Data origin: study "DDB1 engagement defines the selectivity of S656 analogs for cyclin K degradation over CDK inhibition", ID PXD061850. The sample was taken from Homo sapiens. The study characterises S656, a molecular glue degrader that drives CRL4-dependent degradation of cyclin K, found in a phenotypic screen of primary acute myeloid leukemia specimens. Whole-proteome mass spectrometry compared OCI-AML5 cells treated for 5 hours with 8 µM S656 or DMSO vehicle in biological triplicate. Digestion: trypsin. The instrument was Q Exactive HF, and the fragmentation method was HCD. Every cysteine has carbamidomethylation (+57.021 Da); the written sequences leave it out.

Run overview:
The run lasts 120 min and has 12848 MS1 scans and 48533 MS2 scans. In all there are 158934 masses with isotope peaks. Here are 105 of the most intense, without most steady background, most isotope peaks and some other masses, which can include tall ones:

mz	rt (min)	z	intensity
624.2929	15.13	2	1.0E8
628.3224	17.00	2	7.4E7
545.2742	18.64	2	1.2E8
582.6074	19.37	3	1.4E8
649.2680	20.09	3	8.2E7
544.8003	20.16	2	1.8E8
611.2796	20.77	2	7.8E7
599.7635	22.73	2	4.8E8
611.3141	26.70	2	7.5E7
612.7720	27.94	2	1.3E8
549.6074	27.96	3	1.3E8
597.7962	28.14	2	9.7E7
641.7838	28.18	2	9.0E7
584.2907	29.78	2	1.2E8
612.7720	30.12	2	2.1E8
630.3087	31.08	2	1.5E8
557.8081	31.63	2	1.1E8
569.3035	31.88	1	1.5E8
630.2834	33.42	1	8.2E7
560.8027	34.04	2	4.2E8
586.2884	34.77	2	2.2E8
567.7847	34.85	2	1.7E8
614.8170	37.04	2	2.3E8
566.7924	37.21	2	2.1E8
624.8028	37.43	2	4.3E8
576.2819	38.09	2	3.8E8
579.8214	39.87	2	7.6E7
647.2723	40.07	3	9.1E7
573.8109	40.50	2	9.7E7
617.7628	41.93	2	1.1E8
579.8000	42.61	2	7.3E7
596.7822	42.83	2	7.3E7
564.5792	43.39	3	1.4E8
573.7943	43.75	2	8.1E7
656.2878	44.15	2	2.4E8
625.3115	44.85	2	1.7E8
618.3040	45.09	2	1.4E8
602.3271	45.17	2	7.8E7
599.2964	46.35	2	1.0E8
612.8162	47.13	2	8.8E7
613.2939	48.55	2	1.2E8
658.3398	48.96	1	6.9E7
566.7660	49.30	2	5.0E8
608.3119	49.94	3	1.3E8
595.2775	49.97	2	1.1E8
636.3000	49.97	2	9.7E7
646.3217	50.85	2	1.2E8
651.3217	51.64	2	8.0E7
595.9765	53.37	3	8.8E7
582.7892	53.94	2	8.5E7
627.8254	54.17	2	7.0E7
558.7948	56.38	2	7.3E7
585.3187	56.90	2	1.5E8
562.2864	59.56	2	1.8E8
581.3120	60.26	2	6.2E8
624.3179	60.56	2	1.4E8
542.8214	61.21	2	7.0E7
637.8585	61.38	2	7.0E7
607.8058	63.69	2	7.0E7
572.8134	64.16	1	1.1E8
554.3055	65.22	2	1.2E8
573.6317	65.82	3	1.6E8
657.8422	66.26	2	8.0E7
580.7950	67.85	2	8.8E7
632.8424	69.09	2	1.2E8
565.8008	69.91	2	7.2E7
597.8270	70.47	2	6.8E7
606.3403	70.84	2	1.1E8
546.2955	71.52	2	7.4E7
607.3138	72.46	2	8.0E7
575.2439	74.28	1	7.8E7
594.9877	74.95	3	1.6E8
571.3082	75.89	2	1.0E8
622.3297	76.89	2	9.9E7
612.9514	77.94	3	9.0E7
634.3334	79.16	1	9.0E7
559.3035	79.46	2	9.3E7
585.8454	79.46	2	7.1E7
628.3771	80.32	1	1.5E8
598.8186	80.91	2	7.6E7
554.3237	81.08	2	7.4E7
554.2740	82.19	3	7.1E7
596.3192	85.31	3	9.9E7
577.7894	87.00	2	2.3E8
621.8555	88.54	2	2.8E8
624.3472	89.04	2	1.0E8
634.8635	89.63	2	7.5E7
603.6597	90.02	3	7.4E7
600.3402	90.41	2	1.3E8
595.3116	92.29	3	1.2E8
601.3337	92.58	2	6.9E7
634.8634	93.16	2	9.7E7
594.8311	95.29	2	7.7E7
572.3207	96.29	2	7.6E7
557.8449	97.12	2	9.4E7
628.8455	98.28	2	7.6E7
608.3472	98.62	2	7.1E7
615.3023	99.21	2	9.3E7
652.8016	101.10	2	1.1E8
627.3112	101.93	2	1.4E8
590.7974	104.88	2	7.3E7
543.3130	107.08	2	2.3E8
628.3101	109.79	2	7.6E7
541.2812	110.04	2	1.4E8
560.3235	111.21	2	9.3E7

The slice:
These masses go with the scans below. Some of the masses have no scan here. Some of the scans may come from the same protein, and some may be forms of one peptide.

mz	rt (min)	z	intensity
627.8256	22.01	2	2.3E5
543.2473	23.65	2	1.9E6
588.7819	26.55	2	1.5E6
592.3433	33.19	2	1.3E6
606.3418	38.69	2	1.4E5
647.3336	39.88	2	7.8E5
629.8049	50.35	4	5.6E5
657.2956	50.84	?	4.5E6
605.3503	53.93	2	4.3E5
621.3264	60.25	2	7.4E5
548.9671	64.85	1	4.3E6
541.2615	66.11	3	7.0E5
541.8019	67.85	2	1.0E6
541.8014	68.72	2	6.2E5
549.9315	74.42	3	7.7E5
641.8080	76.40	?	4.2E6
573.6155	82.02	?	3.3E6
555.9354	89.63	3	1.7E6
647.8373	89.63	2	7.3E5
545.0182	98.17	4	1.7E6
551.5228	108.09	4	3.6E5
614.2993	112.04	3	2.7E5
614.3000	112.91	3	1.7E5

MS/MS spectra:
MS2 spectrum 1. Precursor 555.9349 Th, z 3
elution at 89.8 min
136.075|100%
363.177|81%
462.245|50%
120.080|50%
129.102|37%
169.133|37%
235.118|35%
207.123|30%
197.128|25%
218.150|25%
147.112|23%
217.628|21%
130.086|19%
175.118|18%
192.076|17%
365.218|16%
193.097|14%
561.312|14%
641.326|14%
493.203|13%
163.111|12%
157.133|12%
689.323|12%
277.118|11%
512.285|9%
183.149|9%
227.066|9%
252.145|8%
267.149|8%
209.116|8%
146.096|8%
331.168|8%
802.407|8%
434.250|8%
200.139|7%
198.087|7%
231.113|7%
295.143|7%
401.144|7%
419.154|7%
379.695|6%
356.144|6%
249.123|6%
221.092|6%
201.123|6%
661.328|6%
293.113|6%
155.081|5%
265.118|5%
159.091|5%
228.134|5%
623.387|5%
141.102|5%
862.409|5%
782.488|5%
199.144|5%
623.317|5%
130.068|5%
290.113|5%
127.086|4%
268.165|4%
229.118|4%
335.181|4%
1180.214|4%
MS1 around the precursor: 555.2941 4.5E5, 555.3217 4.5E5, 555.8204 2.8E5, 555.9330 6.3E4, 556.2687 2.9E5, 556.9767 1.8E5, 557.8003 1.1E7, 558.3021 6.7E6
Candidate: [+26.0157]-AHQVVEDGYEFFAK
Posterior probability: 85%
Competing matches: nothing close
From: Serine/threonine-protein phosphatase PP1-alpha catalytic subunit (PPP1CA, P62136) (or a close relative)
Fragment assignments:
- 120.080: Imm-F
- 129.102: y1-H2O
- 130.086: y1-NH3
- 136.075: Imm-Y
- 147.112: y1
- 193.097: internal GY-CO
- 199.144: internal VV
- 200.139: y2-H2O
- 201.123: y2-NH3
- 207.123: a2
- 218.150: y2
- 221.092: internal GY
- 228.134: internal QV
- 229.118: internal VE
- 235.118: b2
- 249.123: internal EF-CO
- 265.118: internal YE-CO
- 267.149: internal FF-CO
- 277.118: internal EF
- 293.113: internal YE
- 295.143: internal FF
- 335.181: a3
- 363.177: b3
- 365.218: y3
- 434.250: a4
- 462.245: b4
- 512.285: y4
- 561.312: b5
- 623.317: y5-H2O
- 641.326: y5
- 862.409: b8

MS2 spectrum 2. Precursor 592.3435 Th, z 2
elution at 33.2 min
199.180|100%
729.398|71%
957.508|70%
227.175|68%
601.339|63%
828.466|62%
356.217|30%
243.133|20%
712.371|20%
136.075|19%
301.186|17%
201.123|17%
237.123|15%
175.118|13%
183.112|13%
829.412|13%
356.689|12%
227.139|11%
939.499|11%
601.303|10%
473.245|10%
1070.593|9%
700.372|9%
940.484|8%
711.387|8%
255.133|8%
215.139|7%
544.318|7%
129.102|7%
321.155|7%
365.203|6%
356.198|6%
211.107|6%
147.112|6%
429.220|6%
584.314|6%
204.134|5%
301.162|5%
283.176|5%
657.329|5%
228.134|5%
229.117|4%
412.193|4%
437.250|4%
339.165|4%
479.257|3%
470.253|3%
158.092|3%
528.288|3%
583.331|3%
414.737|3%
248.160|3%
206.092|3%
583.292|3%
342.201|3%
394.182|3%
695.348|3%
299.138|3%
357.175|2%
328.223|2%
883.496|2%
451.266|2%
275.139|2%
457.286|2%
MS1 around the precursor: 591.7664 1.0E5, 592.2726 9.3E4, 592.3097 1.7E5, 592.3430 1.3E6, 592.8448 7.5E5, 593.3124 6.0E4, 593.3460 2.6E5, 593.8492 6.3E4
Candidate: LLEVQGSRPGK
Posterior probability: 99%
Competing matches: nothing close
From: Serine/threonine-protein phosphatase PP1-alpha catalytic subunit (PPP1CA, P62136)
Fragment assignments:
- 129.102: y1-H2O
- 147.112: y1
- 199.180: a2
- 201.123: internal EV-CO
- 204.134: y2
- 211.107: internal EV-H2O
- 215.139: internal LE-CO
- 227.175: b2
- 228.134: internal VQ
- 229.117: internal EV
- 243.133: internal LE
- 283.176: y3-H2O
- 301.162: internal GSR
- 301.186: y3
- 328.223: a3
- 339.165: internal EVQ-H2O
- 342.201: internal LEV
- 356.198: y7-H2O²⁺
- 356.217: b3
- 356.689: y7-NH3²⁺
- 357.175: internal EVQ
- 365.203: y7²⁺
- 414.737: y8²⁺
- 429.220: internal QGSR
- 457.286: y4
- 470.253: y9-H2O²⁺
- 479.257: y9²⁺
- 544.318: y5
- 583.331: precursor-H2O²⁺
- 584.314: y6-NH3
- 601.339: y6
- 711.387: y7-H2O
- 712.371: y7-NH3
- 729.398: y7
- 828.466: y8
- 883.496: b8
- 939.499: y9-H2O
- 940.484: y9-NH3
- 957.508: y9
- 1070.593: y10

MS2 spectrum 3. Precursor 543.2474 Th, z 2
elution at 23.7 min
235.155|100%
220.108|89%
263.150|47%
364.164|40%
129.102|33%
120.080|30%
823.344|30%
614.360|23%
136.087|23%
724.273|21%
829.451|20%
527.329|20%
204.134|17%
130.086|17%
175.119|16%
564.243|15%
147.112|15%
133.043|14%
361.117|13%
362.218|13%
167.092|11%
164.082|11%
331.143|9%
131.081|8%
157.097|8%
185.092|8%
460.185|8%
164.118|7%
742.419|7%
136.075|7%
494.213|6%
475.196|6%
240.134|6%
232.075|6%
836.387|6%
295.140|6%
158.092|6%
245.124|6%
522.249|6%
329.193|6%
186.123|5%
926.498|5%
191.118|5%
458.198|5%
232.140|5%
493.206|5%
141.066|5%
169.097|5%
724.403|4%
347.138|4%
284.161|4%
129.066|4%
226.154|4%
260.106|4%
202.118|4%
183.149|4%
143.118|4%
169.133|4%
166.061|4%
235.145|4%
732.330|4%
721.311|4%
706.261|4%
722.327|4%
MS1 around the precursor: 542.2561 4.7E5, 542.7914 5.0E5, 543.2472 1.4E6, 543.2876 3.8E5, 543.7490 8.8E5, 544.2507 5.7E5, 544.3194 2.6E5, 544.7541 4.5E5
Candidate: [+26.0157]-VHVCAECGK
Posterior probability: 90%
Competing matches: nothing close
From: Transcriptional repressor protein YY1 (YY1, P25490) (or a close relative)
Fragment assignments:
- 129.102: y1-H2O
- 130.086: y1-NH3
- 133.043: Imm-C(cam)
- 147.112: y1
- 186.123: y2-H2O
- 204.134: y2
- 232.075: internal CA
- 235.155: a2
- 260.106: internal VC
- 263.150: b2
- 331.143: internal VCA
- 347.138: y3-NH3
- 361.117: internal CAE
- 362.218: b3
- 364.164: y3
- 460.185: internal VCAE
- 475.196: y4-H2O
- 493.206: y4
- 522.249: b4
- 564.243: y5
- 706.261: y6-H2O
- 722.327: b6
- 724.273: y6
- 823.344: y7

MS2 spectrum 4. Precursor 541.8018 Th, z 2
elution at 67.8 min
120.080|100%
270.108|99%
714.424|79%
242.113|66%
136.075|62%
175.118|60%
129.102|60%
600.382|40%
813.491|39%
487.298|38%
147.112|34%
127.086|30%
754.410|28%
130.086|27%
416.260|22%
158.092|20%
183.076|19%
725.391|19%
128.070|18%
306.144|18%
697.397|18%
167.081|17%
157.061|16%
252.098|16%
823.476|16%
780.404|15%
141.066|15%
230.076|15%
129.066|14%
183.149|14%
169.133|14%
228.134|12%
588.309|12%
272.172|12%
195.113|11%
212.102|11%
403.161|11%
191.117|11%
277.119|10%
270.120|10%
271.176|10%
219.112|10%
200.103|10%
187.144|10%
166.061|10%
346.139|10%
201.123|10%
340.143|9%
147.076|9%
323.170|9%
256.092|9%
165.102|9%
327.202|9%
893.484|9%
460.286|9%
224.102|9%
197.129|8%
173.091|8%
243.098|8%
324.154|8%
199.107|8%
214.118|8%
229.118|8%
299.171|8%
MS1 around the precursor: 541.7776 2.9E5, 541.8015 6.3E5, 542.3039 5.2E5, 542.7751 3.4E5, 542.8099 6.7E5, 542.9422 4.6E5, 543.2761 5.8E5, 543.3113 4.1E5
Candidate: [+26.0157]-ENVNLAQIR
Posterior probability: 85%
Competing matches: nothing close
From: Coatomer subunit delta (ARCN1, P48444)
Fragment assignments:
- 128.070: a1
- 158.092: y1-NH3
- 175.118: y1
- 242.113: a2
- 252.098: b2-H2O
- 270.108: b2
- 271.176: y2-NH3
- 299.171: internal NLA
- 327.202: internal VNL
- 416.260: y3
- 487.298: y4
- 600.382: y5
- 697.397: y6-NH3
- 714.424: y6
- 813.491: y7

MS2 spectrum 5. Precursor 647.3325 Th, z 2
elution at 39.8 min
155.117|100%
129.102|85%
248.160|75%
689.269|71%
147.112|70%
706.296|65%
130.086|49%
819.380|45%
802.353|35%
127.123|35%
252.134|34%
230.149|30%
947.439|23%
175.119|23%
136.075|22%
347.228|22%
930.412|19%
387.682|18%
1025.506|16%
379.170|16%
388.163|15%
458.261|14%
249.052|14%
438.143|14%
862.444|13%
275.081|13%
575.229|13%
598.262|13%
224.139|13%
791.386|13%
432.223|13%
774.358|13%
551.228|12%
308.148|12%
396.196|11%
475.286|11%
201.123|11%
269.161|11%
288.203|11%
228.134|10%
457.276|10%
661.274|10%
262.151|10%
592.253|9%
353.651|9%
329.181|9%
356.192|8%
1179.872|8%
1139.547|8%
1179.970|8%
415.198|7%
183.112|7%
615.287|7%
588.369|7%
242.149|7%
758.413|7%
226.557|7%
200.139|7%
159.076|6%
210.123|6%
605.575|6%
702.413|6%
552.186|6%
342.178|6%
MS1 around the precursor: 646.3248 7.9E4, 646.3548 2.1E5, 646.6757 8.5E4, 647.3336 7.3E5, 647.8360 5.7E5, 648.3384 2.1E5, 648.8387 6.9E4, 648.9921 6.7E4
Candidate: [+26.0157]-KNYCNIQVTK
Posterior probability: 90%
Competing matches: nothing close
From: Coatomer subunit delta (ARCN1, P48444)
Fragment assignments:
- 127.123: a1
- 129.102: y1-H2O
- 130.086: y1-NH3
- 136.075: Imm-Y
- 147.112: y1
- 155.117: b1
- 183.112: internal VT-H2O
- 200.139: internal NI-CO
- 201.123: internal VT
- 228.134: internal NI
- 230.149: y2-H2O
- 242.149: internal IQ
- 248.160: y2
- 252.134: b2-NH3
- 269.161: b2
- 275.081: internal CN
- 329.181: internal QVT
- 347.228: y3
- 353.651: b5²⁺
- 356.192: internal NIQ
- 388.163: internal CNI
- 415.198: b3-NH3
- 432.223: b3
- 438.143: internal NYC
- 457.276: y4-H2O
- 458.261: y4-NH3
- 475.286: y4
- 551.228: internal YCNI
- 552.186: internal NYCN
- 575.229: b4-NH3
- 588.369: y5
- 592.253: b4
- 689.269: b5-NH3
- 702.413: y6
- 706.296: b5
- 791.386: a6
- 802.353: b6-NH3
- 819.380: b6
- 862.444: y7
- 930.412: b7-NH3
- 947.439: b7
- 1025.506: y8
- 1139.547: y9

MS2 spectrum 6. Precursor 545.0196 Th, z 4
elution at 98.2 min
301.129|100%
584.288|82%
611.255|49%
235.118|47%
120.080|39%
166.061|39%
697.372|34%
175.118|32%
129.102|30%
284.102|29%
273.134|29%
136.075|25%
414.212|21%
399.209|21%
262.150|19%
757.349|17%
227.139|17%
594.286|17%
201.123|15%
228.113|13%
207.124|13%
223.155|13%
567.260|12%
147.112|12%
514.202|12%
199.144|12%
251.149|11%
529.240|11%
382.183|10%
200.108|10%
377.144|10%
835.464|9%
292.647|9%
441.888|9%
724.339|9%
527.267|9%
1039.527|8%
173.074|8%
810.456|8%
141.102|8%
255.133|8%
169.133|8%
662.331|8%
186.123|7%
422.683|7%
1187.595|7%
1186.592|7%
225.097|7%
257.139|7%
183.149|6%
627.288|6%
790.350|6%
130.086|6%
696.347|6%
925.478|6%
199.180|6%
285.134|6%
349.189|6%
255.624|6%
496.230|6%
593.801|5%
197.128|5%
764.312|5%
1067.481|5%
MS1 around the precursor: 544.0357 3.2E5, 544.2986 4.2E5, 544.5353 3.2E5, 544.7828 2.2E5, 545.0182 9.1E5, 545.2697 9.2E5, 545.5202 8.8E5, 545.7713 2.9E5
Candidate: YHIDLDPHFNDILGQHSR
Posterior probability: 99%
Competing matches: nothing close
From: Casein kinase II subunit alpha' (CSNK2A2, P19784)
Fragment assignments:
- 120.080: Imm-F
- 136.075: Imm-Y
- 175.118: y1
- 200.108: y3²⁺
- 207.124: internal PH-CO
- 223.155: internal HI-CO
- 225.097: internal HS
- 235.118: internal PH
- 251.149: internal HI
- 255.133: y4-H2O²⁺
- 255.624: y4-NH3²⁺
- 257.139: internal HF-CO
- 262.150: y2
- 273.134: a2
- 285.134: internal HF
- 292.647: y5²⁺
- 301.129: b2
- 349.189: y6²⁺
- 377.144: internal FND
- 382.183: y3-NH3
- 399.209: y3
- 414.212: b3
- 441.888: y11³⁺
- 496.230: b8²⁺
- 514.202: internal HFND
- 527.267: y4
- 529.240: b4
- 567.260: y5-NH3
- 584.288: y5
- 593.801: y10²⁺
- 611.255: internal PHFND
- 662.331: y11²⁺
- 697.372: y6
- 724.339: internal PHFNDI
- 757.349: b6
- 810.456: y7
- 925.478: y8
- 1039.527: y9
- 1186.592: y10
- 1187.595: y10 isotope

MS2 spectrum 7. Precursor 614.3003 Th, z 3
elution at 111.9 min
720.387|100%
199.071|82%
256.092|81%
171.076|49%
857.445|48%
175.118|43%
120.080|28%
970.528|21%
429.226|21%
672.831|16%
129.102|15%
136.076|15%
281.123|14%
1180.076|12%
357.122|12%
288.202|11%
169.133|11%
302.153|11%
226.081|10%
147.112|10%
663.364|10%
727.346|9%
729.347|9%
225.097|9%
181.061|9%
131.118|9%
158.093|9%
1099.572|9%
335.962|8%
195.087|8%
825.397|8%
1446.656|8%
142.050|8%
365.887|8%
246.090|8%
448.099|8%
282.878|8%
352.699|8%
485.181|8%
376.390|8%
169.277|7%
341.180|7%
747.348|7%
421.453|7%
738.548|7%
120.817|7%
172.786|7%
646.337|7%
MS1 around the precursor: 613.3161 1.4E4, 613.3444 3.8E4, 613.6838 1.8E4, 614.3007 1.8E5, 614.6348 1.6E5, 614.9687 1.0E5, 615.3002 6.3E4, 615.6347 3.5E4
Candidate: [+26.0157]-DGGLQNMELHGMIMLR
Posterior probability: 90%
Competing matches: nothing close
From: Coatomer subunit delta (ARCN1, P48444)
Fragment assignments:
- 142.050: b1
- 158.093: y1-NH3
- 171.076: a2
- 175.118: y1
- 181.061: b2-H2O
- 195.087: internal HG
- 199.071: b2
- 246.090: internal NM
- 256.092: b3
- 288.202: y2
- 302.153: internal GMI
- 429.226: y7²⁺
- 646.337: y5-NH3
- 663.364: y5
- 672.831: y11²⁺
- 720.387: y6
- 857.445: y7
- 970.528: y8
- 1099.572: y9

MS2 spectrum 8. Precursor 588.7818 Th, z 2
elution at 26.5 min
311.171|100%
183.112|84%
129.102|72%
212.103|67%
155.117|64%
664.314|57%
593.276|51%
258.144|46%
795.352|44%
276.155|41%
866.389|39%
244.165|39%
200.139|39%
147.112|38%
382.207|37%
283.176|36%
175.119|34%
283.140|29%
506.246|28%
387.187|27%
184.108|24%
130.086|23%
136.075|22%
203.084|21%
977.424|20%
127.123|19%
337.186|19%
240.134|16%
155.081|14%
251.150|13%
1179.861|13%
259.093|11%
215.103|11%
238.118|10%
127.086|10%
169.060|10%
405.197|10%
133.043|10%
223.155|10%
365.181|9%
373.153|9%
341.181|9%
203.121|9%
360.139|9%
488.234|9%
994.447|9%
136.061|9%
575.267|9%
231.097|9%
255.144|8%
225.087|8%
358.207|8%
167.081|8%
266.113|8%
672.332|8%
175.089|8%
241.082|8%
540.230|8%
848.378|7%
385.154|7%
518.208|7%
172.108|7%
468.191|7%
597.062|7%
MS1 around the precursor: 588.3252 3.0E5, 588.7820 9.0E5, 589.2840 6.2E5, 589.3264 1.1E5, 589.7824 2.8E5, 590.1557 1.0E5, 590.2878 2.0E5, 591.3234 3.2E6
Candidate: [+26.0157]-VGQAMASTEEK
Posterior probability: 90%
Competing matches: nothing close
From: Dolichyl-diphosphooligosaccharide--protein glycosyltransferase subunit STT3A (STT3A, P46977)
Fragment assignments:
- 129.102: y1-H2O
- 130.086: y1-NH3
- 147.112: y1
- 155.117: a2
- 175.089: internal AM-CO
- 183.112: b2
- 203.084: internal AM
- 231.097: internal TE
- 241.082: internal EE-H2O
- 258.144: y2-H2O
- 259.093: internal EE
- 276.155: y2
- 283.176: a3
- 311.171: b3
- 360.139: internal TEE
- 365.181: b4-NH3
- 382.207: b4
- 387.187: y3-H2O
- 405.197: y3
- 488.234: y4-H2O
- 506.246: y4
- 575.267: y5-H2O
- 593.276: y5
- 664.314: y6
- 795.352: y7
- 848.378: y8-H2O
- 866.389: y8
- 977.424: y9-NH3
- 994.447: y9

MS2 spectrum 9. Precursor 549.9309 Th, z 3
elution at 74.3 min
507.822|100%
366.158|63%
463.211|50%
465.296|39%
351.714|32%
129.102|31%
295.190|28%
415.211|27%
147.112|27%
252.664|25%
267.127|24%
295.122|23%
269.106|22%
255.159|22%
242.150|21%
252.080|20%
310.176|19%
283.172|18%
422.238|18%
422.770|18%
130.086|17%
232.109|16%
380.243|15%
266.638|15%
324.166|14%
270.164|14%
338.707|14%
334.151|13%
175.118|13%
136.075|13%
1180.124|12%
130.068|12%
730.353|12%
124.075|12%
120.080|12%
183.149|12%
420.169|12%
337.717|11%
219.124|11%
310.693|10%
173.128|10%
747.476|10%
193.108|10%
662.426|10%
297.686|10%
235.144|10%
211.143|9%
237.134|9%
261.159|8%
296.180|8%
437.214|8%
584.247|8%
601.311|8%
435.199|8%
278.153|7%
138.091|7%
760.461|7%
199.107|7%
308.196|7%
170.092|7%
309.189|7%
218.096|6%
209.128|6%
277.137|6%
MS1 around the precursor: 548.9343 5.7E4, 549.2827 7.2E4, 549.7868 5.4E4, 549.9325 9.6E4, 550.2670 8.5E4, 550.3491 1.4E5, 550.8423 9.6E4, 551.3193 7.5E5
Candidate: [+26.0157]-MHAPPINMESVHMK
Posterior probability: 75%
Competing matches: nothing close
From: Coatomer subunit delta (ARCN1, P48444), if the peptide is right
Fragment assignments:
- 129.102: y1-H2O
- 130.068: a1
- 130.086: y1-NH3
- 147.112: y1
- 232.109: b4²⁺
- 267.127: a2
- 278.153: y2
- 295.122: b2
- 308.196: internal PPI
- 324.166: internal SVH
- 366.158: b3
- 415.211: y3
- 422.238: internal PPIN
- 463.211: b4
- 601.311: y5
- 730.353: y6

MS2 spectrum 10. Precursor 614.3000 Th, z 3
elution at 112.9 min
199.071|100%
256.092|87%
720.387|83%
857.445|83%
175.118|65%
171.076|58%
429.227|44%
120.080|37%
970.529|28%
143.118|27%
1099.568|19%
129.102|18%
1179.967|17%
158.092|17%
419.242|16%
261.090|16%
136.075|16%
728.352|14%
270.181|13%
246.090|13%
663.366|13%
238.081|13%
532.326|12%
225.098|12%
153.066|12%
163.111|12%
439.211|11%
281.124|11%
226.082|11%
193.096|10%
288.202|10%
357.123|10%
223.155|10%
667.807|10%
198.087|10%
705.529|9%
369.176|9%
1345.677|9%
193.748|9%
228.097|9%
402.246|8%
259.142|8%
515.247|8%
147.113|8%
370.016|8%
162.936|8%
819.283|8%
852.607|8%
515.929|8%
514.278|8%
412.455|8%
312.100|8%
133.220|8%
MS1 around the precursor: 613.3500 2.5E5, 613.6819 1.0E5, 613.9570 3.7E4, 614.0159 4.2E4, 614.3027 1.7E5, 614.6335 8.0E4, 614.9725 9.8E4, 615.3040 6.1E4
The same precursor as scan 7. Shared peaks include scan 7's y1, y2, y5, y6, y7, y7²⁺, y8 and y9.
Candidate: [+26.0157]-DGGLQNMELHGMIMLR
Posterior probability: 90%
Competing matches: nothing close
From: Coatomer subunit delta (ARCN1, P48444)
Fragment assignments:
- 158.092: y1-NH3
- 171.076: a2
- 175.118: y1
- 199.071: b2
- 228.097: a3
- 238.081: b3-H2O
- 246.090: internal NM
- 256.092: b3
- 261.090: internal ME
- 288.202: y2
- 369.176: b4
- 419.242: y3
- 429.227: y7²⁺
- 439.211: internal LHGM
- 532.326: y4
- 663.366: y5
- 720.387: y6
- 728.352: y12-NH3²⁺
- 857.445: y7
- 970.529: y8
- 1099.568: y9

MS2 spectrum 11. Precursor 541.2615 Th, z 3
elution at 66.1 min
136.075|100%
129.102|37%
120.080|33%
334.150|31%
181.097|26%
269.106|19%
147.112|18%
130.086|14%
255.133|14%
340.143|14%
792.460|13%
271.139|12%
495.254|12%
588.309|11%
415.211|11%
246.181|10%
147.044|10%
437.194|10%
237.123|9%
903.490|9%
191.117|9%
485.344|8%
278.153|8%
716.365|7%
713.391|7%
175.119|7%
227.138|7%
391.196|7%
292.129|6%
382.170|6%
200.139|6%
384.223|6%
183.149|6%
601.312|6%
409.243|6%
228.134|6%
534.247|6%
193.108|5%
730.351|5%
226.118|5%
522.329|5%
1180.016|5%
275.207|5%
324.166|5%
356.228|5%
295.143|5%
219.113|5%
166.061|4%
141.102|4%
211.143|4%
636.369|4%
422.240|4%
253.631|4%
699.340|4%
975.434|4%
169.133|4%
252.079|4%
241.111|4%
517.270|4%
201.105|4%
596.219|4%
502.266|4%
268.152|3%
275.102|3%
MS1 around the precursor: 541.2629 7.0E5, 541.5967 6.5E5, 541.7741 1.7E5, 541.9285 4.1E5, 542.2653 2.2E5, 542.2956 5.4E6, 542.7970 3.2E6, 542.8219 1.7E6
Candidate: MHAPPINMESVHMK
Posterior probability: 99%
Competing matches: nothing close
From: Coatomer subunit delta (ARCN1, P48444)
Fragment assignments:
- 129.102: y1-H2O
- 130.086: y1-NH3
- 147.112: y1
- 241.111: a2
- 269.106: b2
- 278.153: y2
- 324.166: b6²⁺
- 340.143: b3
- 415.211: y3
- 437.194: b4
- 534.247: b5
- 601.312: y5
- 730.351: y6
- 975.434: y8

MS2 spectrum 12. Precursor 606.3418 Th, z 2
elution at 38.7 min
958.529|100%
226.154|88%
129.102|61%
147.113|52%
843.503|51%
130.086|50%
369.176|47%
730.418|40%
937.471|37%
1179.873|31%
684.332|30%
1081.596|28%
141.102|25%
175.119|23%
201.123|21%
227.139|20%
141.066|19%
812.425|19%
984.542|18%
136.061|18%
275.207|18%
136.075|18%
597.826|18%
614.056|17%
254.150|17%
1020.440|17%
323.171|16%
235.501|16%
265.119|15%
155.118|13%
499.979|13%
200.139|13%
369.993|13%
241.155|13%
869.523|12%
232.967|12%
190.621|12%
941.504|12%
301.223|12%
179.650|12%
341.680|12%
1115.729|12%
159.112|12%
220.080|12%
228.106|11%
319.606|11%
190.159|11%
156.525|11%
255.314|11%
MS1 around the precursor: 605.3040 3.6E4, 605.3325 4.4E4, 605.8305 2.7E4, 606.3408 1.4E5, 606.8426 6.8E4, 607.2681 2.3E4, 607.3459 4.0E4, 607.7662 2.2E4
Candidate: [+26.0157]-NLDISRPDKK
Posterior probability: 85%
Competing matches: nothing close
From: Dolichyl-diphosphooligosaccharide--protein glycosyltransferase subunit STT3A (STT3A, P46977)
Fragment assignments:
- 129.102: y1-H2O
- 130.086: y1-NH3
- 141.066: b1
- 147.113: y1
- 201.123: internal IS
- 226.154: a2
- 254.150: b2
- 275.207: y2
- 369.176: b3
- 597.826: precursor-NH3²⁺
- 730.418: y6
- 843.503: y7
- 937.471: b8
- 941.504: y8-NH3
- 958.529: y8

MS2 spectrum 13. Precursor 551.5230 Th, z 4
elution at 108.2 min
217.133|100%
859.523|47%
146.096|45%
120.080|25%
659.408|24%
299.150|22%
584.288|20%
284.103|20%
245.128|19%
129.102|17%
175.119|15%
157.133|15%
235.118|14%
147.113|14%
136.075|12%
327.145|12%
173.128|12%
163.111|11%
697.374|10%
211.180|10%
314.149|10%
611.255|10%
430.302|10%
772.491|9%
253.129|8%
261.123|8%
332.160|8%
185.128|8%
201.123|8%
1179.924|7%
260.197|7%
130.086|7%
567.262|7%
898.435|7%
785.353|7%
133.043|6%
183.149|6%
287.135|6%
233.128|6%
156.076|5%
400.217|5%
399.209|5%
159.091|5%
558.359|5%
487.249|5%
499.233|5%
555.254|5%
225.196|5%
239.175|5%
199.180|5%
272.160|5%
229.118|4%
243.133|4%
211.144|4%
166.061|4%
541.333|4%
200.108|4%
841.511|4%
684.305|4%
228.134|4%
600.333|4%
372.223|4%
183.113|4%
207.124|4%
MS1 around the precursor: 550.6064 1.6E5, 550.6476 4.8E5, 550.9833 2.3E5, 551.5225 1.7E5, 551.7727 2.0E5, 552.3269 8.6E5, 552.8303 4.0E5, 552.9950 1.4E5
Candidate: [+26.0157]-YHIDLDPHFNDILGQHSR
Posterior probability: 40%
Competing matches: nothing close
From: Casein kinase II subunit alpha' (CSNK2A2, P19784), if the peptide is right
Fragment assignments:
- 120.080: Imm-F
- 136.075: Imm-Y
- 175.119: y1
- 200.108: y3²⁺
- 233.128: y6³⁺
- 299.150: a2
- 327.145: b2
- 399.209: y3
- 555.254: b4
- 567.262: y5-NH3
- 584.288: y5
- 611.255: internal PHFND
- 697.374: y6

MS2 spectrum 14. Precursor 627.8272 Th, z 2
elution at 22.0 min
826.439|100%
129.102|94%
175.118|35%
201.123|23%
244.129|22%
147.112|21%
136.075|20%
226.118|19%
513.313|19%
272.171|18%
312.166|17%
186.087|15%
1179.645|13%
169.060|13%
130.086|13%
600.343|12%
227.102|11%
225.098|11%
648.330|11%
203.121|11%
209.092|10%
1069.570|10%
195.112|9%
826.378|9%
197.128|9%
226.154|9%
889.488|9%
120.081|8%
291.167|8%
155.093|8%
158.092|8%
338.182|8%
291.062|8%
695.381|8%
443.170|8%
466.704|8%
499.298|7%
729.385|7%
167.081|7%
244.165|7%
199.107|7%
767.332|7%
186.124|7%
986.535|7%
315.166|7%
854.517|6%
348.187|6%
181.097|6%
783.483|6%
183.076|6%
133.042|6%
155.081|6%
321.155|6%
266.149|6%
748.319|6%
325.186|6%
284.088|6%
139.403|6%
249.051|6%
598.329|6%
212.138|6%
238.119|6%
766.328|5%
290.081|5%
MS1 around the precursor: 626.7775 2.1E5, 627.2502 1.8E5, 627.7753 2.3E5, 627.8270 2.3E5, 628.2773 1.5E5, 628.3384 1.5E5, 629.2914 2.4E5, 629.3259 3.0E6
Candidate: GQDKPESLQPR
Posterior probability: 99%
Competing matches: nothing close
From: Type II inositol 1,4,5-trisphosphate 5-phosphatase (INPP5B, P32019)
Fragment assignments:
- 158.092: a2
- 169.060: b2-NH3
- 175.118: y1
- 186.087: b2
- 272.171: y2
- 284.088: b3-NH3
- 513.313: y4
- 600.343: y5
- 729.385: y6
- 826.439: y7
- 1069.570: y9

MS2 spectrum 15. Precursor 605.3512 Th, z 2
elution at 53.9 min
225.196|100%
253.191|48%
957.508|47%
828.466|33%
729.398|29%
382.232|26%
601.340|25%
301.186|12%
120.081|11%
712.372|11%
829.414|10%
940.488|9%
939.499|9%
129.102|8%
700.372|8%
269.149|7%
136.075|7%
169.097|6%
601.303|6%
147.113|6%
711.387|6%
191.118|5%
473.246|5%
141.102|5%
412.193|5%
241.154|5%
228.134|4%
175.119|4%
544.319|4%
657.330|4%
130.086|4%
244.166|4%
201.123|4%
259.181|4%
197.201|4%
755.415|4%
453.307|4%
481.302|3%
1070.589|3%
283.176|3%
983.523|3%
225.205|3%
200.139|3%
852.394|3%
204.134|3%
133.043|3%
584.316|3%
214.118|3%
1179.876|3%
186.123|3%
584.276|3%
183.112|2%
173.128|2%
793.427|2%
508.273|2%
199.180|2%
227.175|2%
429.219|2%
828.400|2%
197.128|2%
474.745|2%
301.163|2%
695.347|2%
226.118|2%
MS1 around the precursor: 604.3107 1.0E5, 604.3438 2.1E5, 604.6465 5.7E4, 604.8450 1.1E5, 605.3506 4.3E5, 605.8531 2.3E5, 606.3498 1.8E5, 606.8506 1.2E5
Compared with scan 2, this peptide measures about 26.02 Da heavier. Shared peaks include that scan's y2, y3, y5, y6, y7, y8, y9 and y10. Moved by the same mass: scan 2's b2 to 253.191, b3 to 382.232.
Candidate: [+26.0157]-LLEVQGSRPGK
Posterior probability: 85%
Competing matches: nothing close
From: Serine/threonine-protein phosphatase PP1-alpha catalytic subunit (PPP1CA, P62136)
Fragment assignments:
- 129.102: y1-H2O
- 130.086: y1-NH3
- 147.113: y1
- 186.123: y2-H2O
- 200.139: internal VQ-CO
- 204.134: y2
- 225.196: a2
- 228.134: internal VQ
- 253.191: b2
- 283.176: y3-H2O
- 301.163: internal GSR
- 301.186: y3
- 382.232: b3
- 429.219: internal QGSR
- 453.307: a4
- 481.302: b4
- 544.319: y5
- 584.316: y6-NH3
- 601.340: y6
- 711.387: y7-H2O
- 712.372: y7-NH3
- 729.398: y7
- 828.466: y8
- 939.499: y9-H2O
- 940.488: y9-NH3
- 957.508: y9
- 1070.589: y10

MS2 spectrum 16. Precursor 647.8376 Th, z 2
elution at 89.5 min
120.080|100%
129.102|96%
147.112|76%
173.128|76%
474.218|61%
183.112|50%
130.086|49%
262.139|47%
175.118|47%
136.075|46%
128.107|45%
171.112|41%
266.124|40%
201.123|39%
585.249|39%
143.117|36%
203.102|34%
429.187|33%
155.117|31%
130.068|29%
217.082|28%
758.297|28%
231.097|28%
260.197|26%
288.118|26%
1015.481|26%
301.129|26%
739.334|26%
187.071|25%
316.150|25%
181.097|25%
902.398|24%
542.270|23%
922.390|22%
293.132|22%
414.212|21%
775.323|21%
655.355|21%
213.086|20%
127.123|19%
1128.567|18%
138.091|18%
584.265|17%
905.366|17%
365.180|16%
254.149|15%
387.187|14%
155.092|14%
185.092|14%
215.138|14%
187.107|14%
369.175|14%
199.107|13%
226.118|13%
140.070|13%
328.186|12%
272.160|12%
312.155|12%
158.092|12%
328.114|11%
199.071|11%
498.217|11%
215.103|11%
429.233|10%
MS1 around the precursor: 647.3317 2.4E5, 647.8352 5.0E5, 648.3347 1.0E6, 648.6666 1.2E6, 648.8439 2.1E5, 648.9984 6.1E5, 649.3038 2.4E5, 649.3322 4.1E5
Candidate: [+26.0157]-KFDDENFILK
Posterior probability: 40%
Competing matches: nothing close
From: Peptidyl-prolyl cis-trans isomerase E (PPIE, Q9UNP9), if the peptide is right
Fragment assignments:
- 120.080: Imm-F
- 127.123: a1
- 129.102: y1-H2O
- 130.086: y1-NH3
- 147.112: y1
- 155.117: b1
- 260.197: y2
- 758.297: b6-NH3
- 775.323: b6
- 905.366: b7-NH3
- 922.390: b7

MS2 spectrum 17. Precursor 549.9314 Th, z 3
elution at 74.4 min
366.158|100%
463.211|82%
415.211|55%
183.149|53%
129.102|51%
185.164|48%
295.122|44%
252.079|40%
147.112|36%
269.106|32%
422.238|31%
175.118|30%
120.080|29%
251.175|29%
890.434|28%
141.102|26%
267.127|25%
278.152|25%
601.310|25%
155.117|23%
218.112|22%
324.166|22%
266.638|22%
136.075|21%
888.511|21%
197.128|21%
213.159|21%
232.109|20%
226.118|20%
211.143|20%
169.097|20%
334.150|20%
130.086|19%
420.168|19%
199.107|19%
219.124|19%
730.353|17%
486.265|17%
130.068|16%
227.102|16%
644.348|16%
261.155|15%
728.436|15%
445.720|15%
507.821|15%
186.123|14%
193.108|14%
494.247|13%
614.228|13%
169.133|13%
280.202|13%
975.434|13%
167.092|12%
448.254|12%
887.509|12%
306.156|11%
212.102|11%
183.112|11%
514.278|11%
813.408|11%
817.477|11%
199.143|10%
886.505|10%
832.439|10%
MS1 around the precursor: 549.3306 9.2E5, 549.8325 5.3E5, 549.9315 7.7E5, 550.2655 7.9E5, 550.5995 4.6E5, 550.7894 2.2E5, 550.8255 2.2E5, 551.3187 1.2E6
Against scan 11, this peptide measures about 26.01 Da heavier. Shared peaks include that scan's y1, y2, y3, y5, y6 and y8. Shifted by that mass: that scan's b2 to 295.122, b3 to 366.158, b4 to 463.211.
Candidate: [+26.0157]-MHAPPINMESVHMK
Posterior probability: 85%
Competing matches: nothing close
From: Coatomer subunit delta (ARCN1, P48444)
Fragment assignments:
- 129.102: y1-H2O
- 130.068: a1
- 130.086: y1-NH3
- 147.112: y1
- 232.109: b4²⁺
- 267.127: a2
- 278.152: y2
- 295.122: b2
- 306.156: internal HAP
- 324.166: internal SVH
- 366.158: b3
- 415.211: y3
- 422.238: internal PPIN
- 463.211: b4
- 514.278: y4
- 601.310: y5
- 730.353: y6
- 975.434: y8

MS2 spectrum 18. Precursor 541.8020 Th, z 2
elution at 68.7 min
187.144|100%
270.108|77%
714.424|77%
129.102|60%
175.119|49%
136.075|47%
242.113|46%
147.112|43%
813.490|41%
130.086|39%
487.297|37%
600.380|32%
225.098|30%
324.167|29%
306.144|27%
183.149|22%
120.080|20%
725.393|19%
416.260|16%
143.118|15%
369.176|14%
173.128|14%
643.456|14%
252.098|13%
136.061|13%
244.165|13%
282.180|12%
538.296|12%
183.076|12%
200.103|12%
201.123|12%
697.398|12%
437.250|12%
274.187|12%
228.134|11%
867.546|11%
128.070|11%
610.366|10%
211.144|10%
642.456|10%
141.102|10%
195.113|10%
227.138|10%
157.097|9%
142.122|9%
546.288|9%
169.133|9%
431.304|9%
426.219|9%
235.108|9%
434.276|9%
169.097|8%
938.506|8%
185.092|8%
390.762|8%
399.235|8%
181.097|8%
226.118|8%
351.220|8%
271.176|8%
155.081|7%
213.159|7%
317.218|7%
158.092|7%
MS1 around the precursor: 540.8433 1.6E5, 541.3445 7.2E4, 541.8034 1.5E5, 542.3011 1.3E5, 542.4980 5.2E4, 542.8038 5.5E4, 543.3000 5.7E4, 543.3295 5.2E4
The same precursor as scan 4. Recurring here: scan 4's b2, y1, y3, y4, y5, y6 and y7.
Candidate: [+26.0157]-ENVNLAQIR
Posterior probability: 90%
Competing matches: nothing close
From: Coatomer subunit delta (ARCN1, P48444)
Fragment assignments:
- 128.070: a1
- 158.092: y1-NH3
- 175.119: y1
- 242.113: a2
- 252.098: b2-H2O
- 270.108: b2
- 271.176: y2-NH3
- 369.176: b3
- 399.235: y3-NH3
- 416.260: y3
- 487.297: y4
- 600.380: y5
- 697.398: y6-NH3
- 714.424: y6
- 813.490: y7

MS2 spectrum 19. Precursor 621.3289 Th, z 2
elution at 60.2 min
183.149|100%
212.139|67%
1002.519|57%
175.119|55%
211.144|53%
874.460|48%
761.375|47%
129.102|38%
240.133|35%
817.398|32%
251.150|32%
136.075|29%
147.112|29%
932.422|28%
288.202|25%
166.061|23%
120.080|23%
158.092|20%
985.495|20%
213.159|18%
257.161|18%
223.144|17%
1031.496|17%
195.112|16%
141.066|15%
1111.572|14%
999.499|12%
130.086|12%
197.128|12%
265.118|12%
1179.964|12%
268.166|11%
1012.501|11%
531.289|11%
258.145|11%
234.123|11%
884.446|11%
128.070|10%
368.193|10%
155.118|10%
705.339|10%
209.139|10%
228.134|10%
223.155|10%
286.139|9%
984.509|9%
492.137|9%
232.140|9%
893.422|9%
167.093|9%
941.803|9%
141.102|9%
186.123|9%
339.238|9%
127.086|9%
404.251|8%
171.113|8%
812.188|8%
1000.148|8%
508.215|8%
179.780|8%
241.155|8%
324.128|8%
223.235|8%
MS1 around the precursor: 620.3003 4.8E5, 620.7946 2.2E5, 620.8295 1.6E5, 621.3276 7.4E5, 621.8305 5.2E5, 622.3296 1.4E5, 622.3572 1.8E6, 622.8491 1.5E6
Candidate: [+26.0157]-NVQLTENEIR
Posterior probability: 85%
Competing matches: nothing close
From: Serine/threonine-protein phosphatase PP1-alpha catalytic subunit (PPP1CA, P62136)
Fragment assignments:
- 141.066: b1
- 158.092: y1-NH3
- 175.119: y1
- 212.139: a2
- 240.133: b2
- 288.202: y2
- 368.193: b3
- 531.289: y4
- 761.375: y6
- 874.460: y7
- 984.509: y8-H2O
- 985.495: y8-NH3
- 1002.519: y8

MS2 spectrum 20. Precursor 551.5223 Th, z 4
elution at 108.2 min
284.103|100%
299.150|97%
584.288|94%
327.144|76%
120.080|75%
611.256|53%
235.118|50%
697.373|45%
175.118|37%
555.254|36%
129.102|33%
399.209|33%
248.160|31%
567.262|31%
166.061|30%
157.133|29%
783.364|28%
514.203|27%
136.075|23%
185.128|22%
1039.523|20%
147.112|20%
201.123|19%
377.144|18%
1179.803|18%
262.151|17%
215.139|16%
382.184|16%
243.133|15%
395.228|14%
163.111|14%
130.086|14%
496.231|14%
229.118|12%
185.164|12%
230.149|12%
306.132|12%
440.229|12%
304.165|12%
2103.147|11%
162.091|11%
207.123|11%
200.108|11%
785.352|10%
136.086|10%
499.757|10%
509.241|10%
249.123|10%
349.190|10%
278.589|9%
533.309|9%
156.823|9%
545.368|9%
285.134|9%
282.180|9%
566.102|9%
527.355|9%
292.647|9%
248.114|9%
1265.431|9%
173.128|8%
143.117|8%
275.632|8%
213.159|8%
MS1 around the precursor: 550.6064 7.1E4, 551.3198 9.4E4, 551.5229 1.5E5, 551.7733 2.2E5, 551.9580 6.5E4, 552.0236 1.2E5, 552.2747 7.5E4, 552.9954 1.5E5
Compared with scan 6, the neutral mass is about 26.01 Da heavier. The peaks in common include that scan's y2, y3, y3²⁺, y5, y5²⁺, y6, y6²⁺ and y9. Shifted by that mass, divided by the ion's charge: that scan's b2 to 327.144, b3 to 440.229, b4 to 555.254, b6 to 783.364, b8²⁺ to 509.241.
Candidate: [+26.0157]-YHIDLDPHFNDILGQHSR
Posterior probability: 85%
Competing matches: nothing close
From: Casein kinase II subunit alpha' (CSNK2A2, P19784)
Fragment assignments:
- 120.080: Imm-F
- 136.075: Imm-Y
- 162.091: a1
- 175.118: y1
- 200.108: y3²⁺
- 201.123: internal ID-CO
- 207.123: internal PH-CO
- 229.118: internal ID
- 235.118: internal PH
- 262.151: y2
- 285.134: internal HF
- 292.647: y5²⁺
- 299.150: a2
- 327.144: b2
- 349.190: y6²⁺
- 377.144: internal FND
- 382.184: y3-NH3
- 399.209: y3
- 440.229: b3
- 496.231: internal PHFN
- 509.241: b8²⁺
- 514.203: internal HFND
- 555.254: b4
- 567.262: y5-NH3
- 584.288: y5
- 611.256: internal PHFND
- 697.373: y6
- 783.364: b6
- 1039.523: y9

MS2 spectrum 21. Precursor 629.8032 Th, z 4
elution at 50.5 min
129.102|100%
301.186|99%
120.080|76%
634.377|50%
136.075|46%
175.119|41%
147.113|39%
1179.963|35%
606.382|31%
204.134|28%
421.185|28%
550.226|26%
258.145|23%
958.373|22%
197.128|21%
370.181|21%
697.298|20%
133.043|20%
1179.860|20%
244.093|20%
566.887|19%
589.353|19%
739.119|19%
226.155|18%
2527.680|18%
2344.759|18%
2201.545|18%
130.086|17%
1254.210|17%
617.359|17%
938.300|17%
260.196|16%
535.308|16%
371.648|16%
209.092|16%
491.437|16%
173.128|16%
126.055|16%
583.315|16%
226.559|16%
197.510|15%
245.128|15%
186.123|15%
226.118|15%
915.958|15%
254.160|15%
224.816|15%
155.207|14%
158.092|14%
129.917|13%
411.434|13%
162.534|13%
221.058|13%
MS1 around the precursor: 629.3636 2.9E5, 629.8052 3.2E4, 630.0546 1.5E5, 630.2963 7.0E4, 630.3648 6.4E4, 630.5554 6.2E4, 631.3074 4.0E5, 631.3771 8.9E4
Candidate: RHQLVHTGEKPFQCTFEGCGK
Posterior probability: 90%
Competing matches: nothing close
From: Transcriptional repressor protein YY1 (YY1, P25490) (or a close relative)
Fragment assignments:
- 120.080: Imm-F
- 129.102: y1-H2O
- 130.086: y1-NH3
- 133.043: Imm-C(cam)
- 147.113: y1
- 186.123: y2-H2O
- 204.134: y2
- 421.185: y4
- 535.308: b4
- 550.226: y5
- 606.382: a5
- 634.377: b5
- 697.298: y6
- 958.373: y8

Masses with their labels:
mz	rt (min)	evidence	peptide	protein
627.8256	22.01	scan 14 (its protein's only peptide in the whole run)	GQDKPESLQPR	INPP5B (rests on one peptide)
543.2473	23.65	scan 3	[+26.0157]-VHVCAECGK	YY1 (or a close relative)
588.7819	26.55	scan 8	[+26.0157]-VGQAMASTEEK	STT3A
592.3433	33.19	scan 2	LLEVQGSRPGK	PPP1CA
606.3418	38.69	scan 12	[+26.0157]-NLDISRPDKK	STT3A
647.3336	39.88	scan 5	[+26.0157]-KNYCNIQVTK	ARCN1
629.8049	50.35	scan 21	RHQLVHTGEKPFQCTFEGCGK	YY1 (or a close relative)
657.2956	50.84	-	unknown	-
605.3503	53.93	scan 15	[+26.0157]-LLEVQGSRPGK	PPP1CA
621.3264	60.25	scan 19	[+26.0157]-NVQLTENEIR	PPP1CA
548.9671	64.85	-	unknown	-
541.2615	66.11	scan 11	MHAPPINMESVHMK	ARCN1
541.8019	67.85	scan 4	[+26.0157]-ENVNLAQIR	ARCN1
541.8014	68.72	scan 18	[+26.0157]-ENVNLAQIR	ARCN1
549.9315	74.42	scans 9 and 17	[+26.0157]-MHAPPINMESVHMK	ARCN1
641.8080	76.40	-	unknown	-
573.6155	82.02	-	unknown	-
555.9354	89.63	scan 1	[+26.0157]-AHQVVEDGYEFFAK	PPP1CA (or a close relative)
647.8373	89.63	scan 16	[+26.0157]-KFDDENFILK (only a guess)	PPIE, if the peptide is right
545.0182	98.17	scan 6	YHIDLDPHFNDILGQHSR	CSNK2A2
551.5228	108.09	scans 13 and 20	[+26.0157]-YHIDLDPHFNDILGQHSR	CSNK2A2
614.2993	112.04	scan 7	[+26.0157]-DGGLQNMELHGMIMLR	ARCN1
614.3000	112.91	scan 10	[+26.0157]-DGGLQNMELHGMIMLR	ARCN1

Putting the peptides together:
- Scans 1, 2, 15 and 19: 3 peptides of Serine/threonine-protein phosphatase PP1-alpha catalytic subunit (PPP1CA, P62136). These scans cover residues 16-36 and 247-260 of its 330 residues. 1 of the peptides could also come from a close relative.
- Scans 3 and 21: 2 peptides of Transcriptional repressor protein YY1 (YY1, P25490). These scans cover residues 324-332 and 342-362 of its 414 residues. Each could also come from a close relative.
- Scans 4, 5, 7, 10, 11, 17 and 18: 4 peptides of Coatomer subunit delta (ARCN1, P48444). These scans cover residues 123-131, 264-277, 289-304 and 476-485 of its 511 residues. Scan 9 may belong here too.
- Scans 8 and 12: 2 peptides of Dolichyl-diphosphooligosaccharide--protein glycosyltransferase subunit STT3A (STT3A, P46977). These scans cover residues 432-441 and 555-565 of its 705 residues.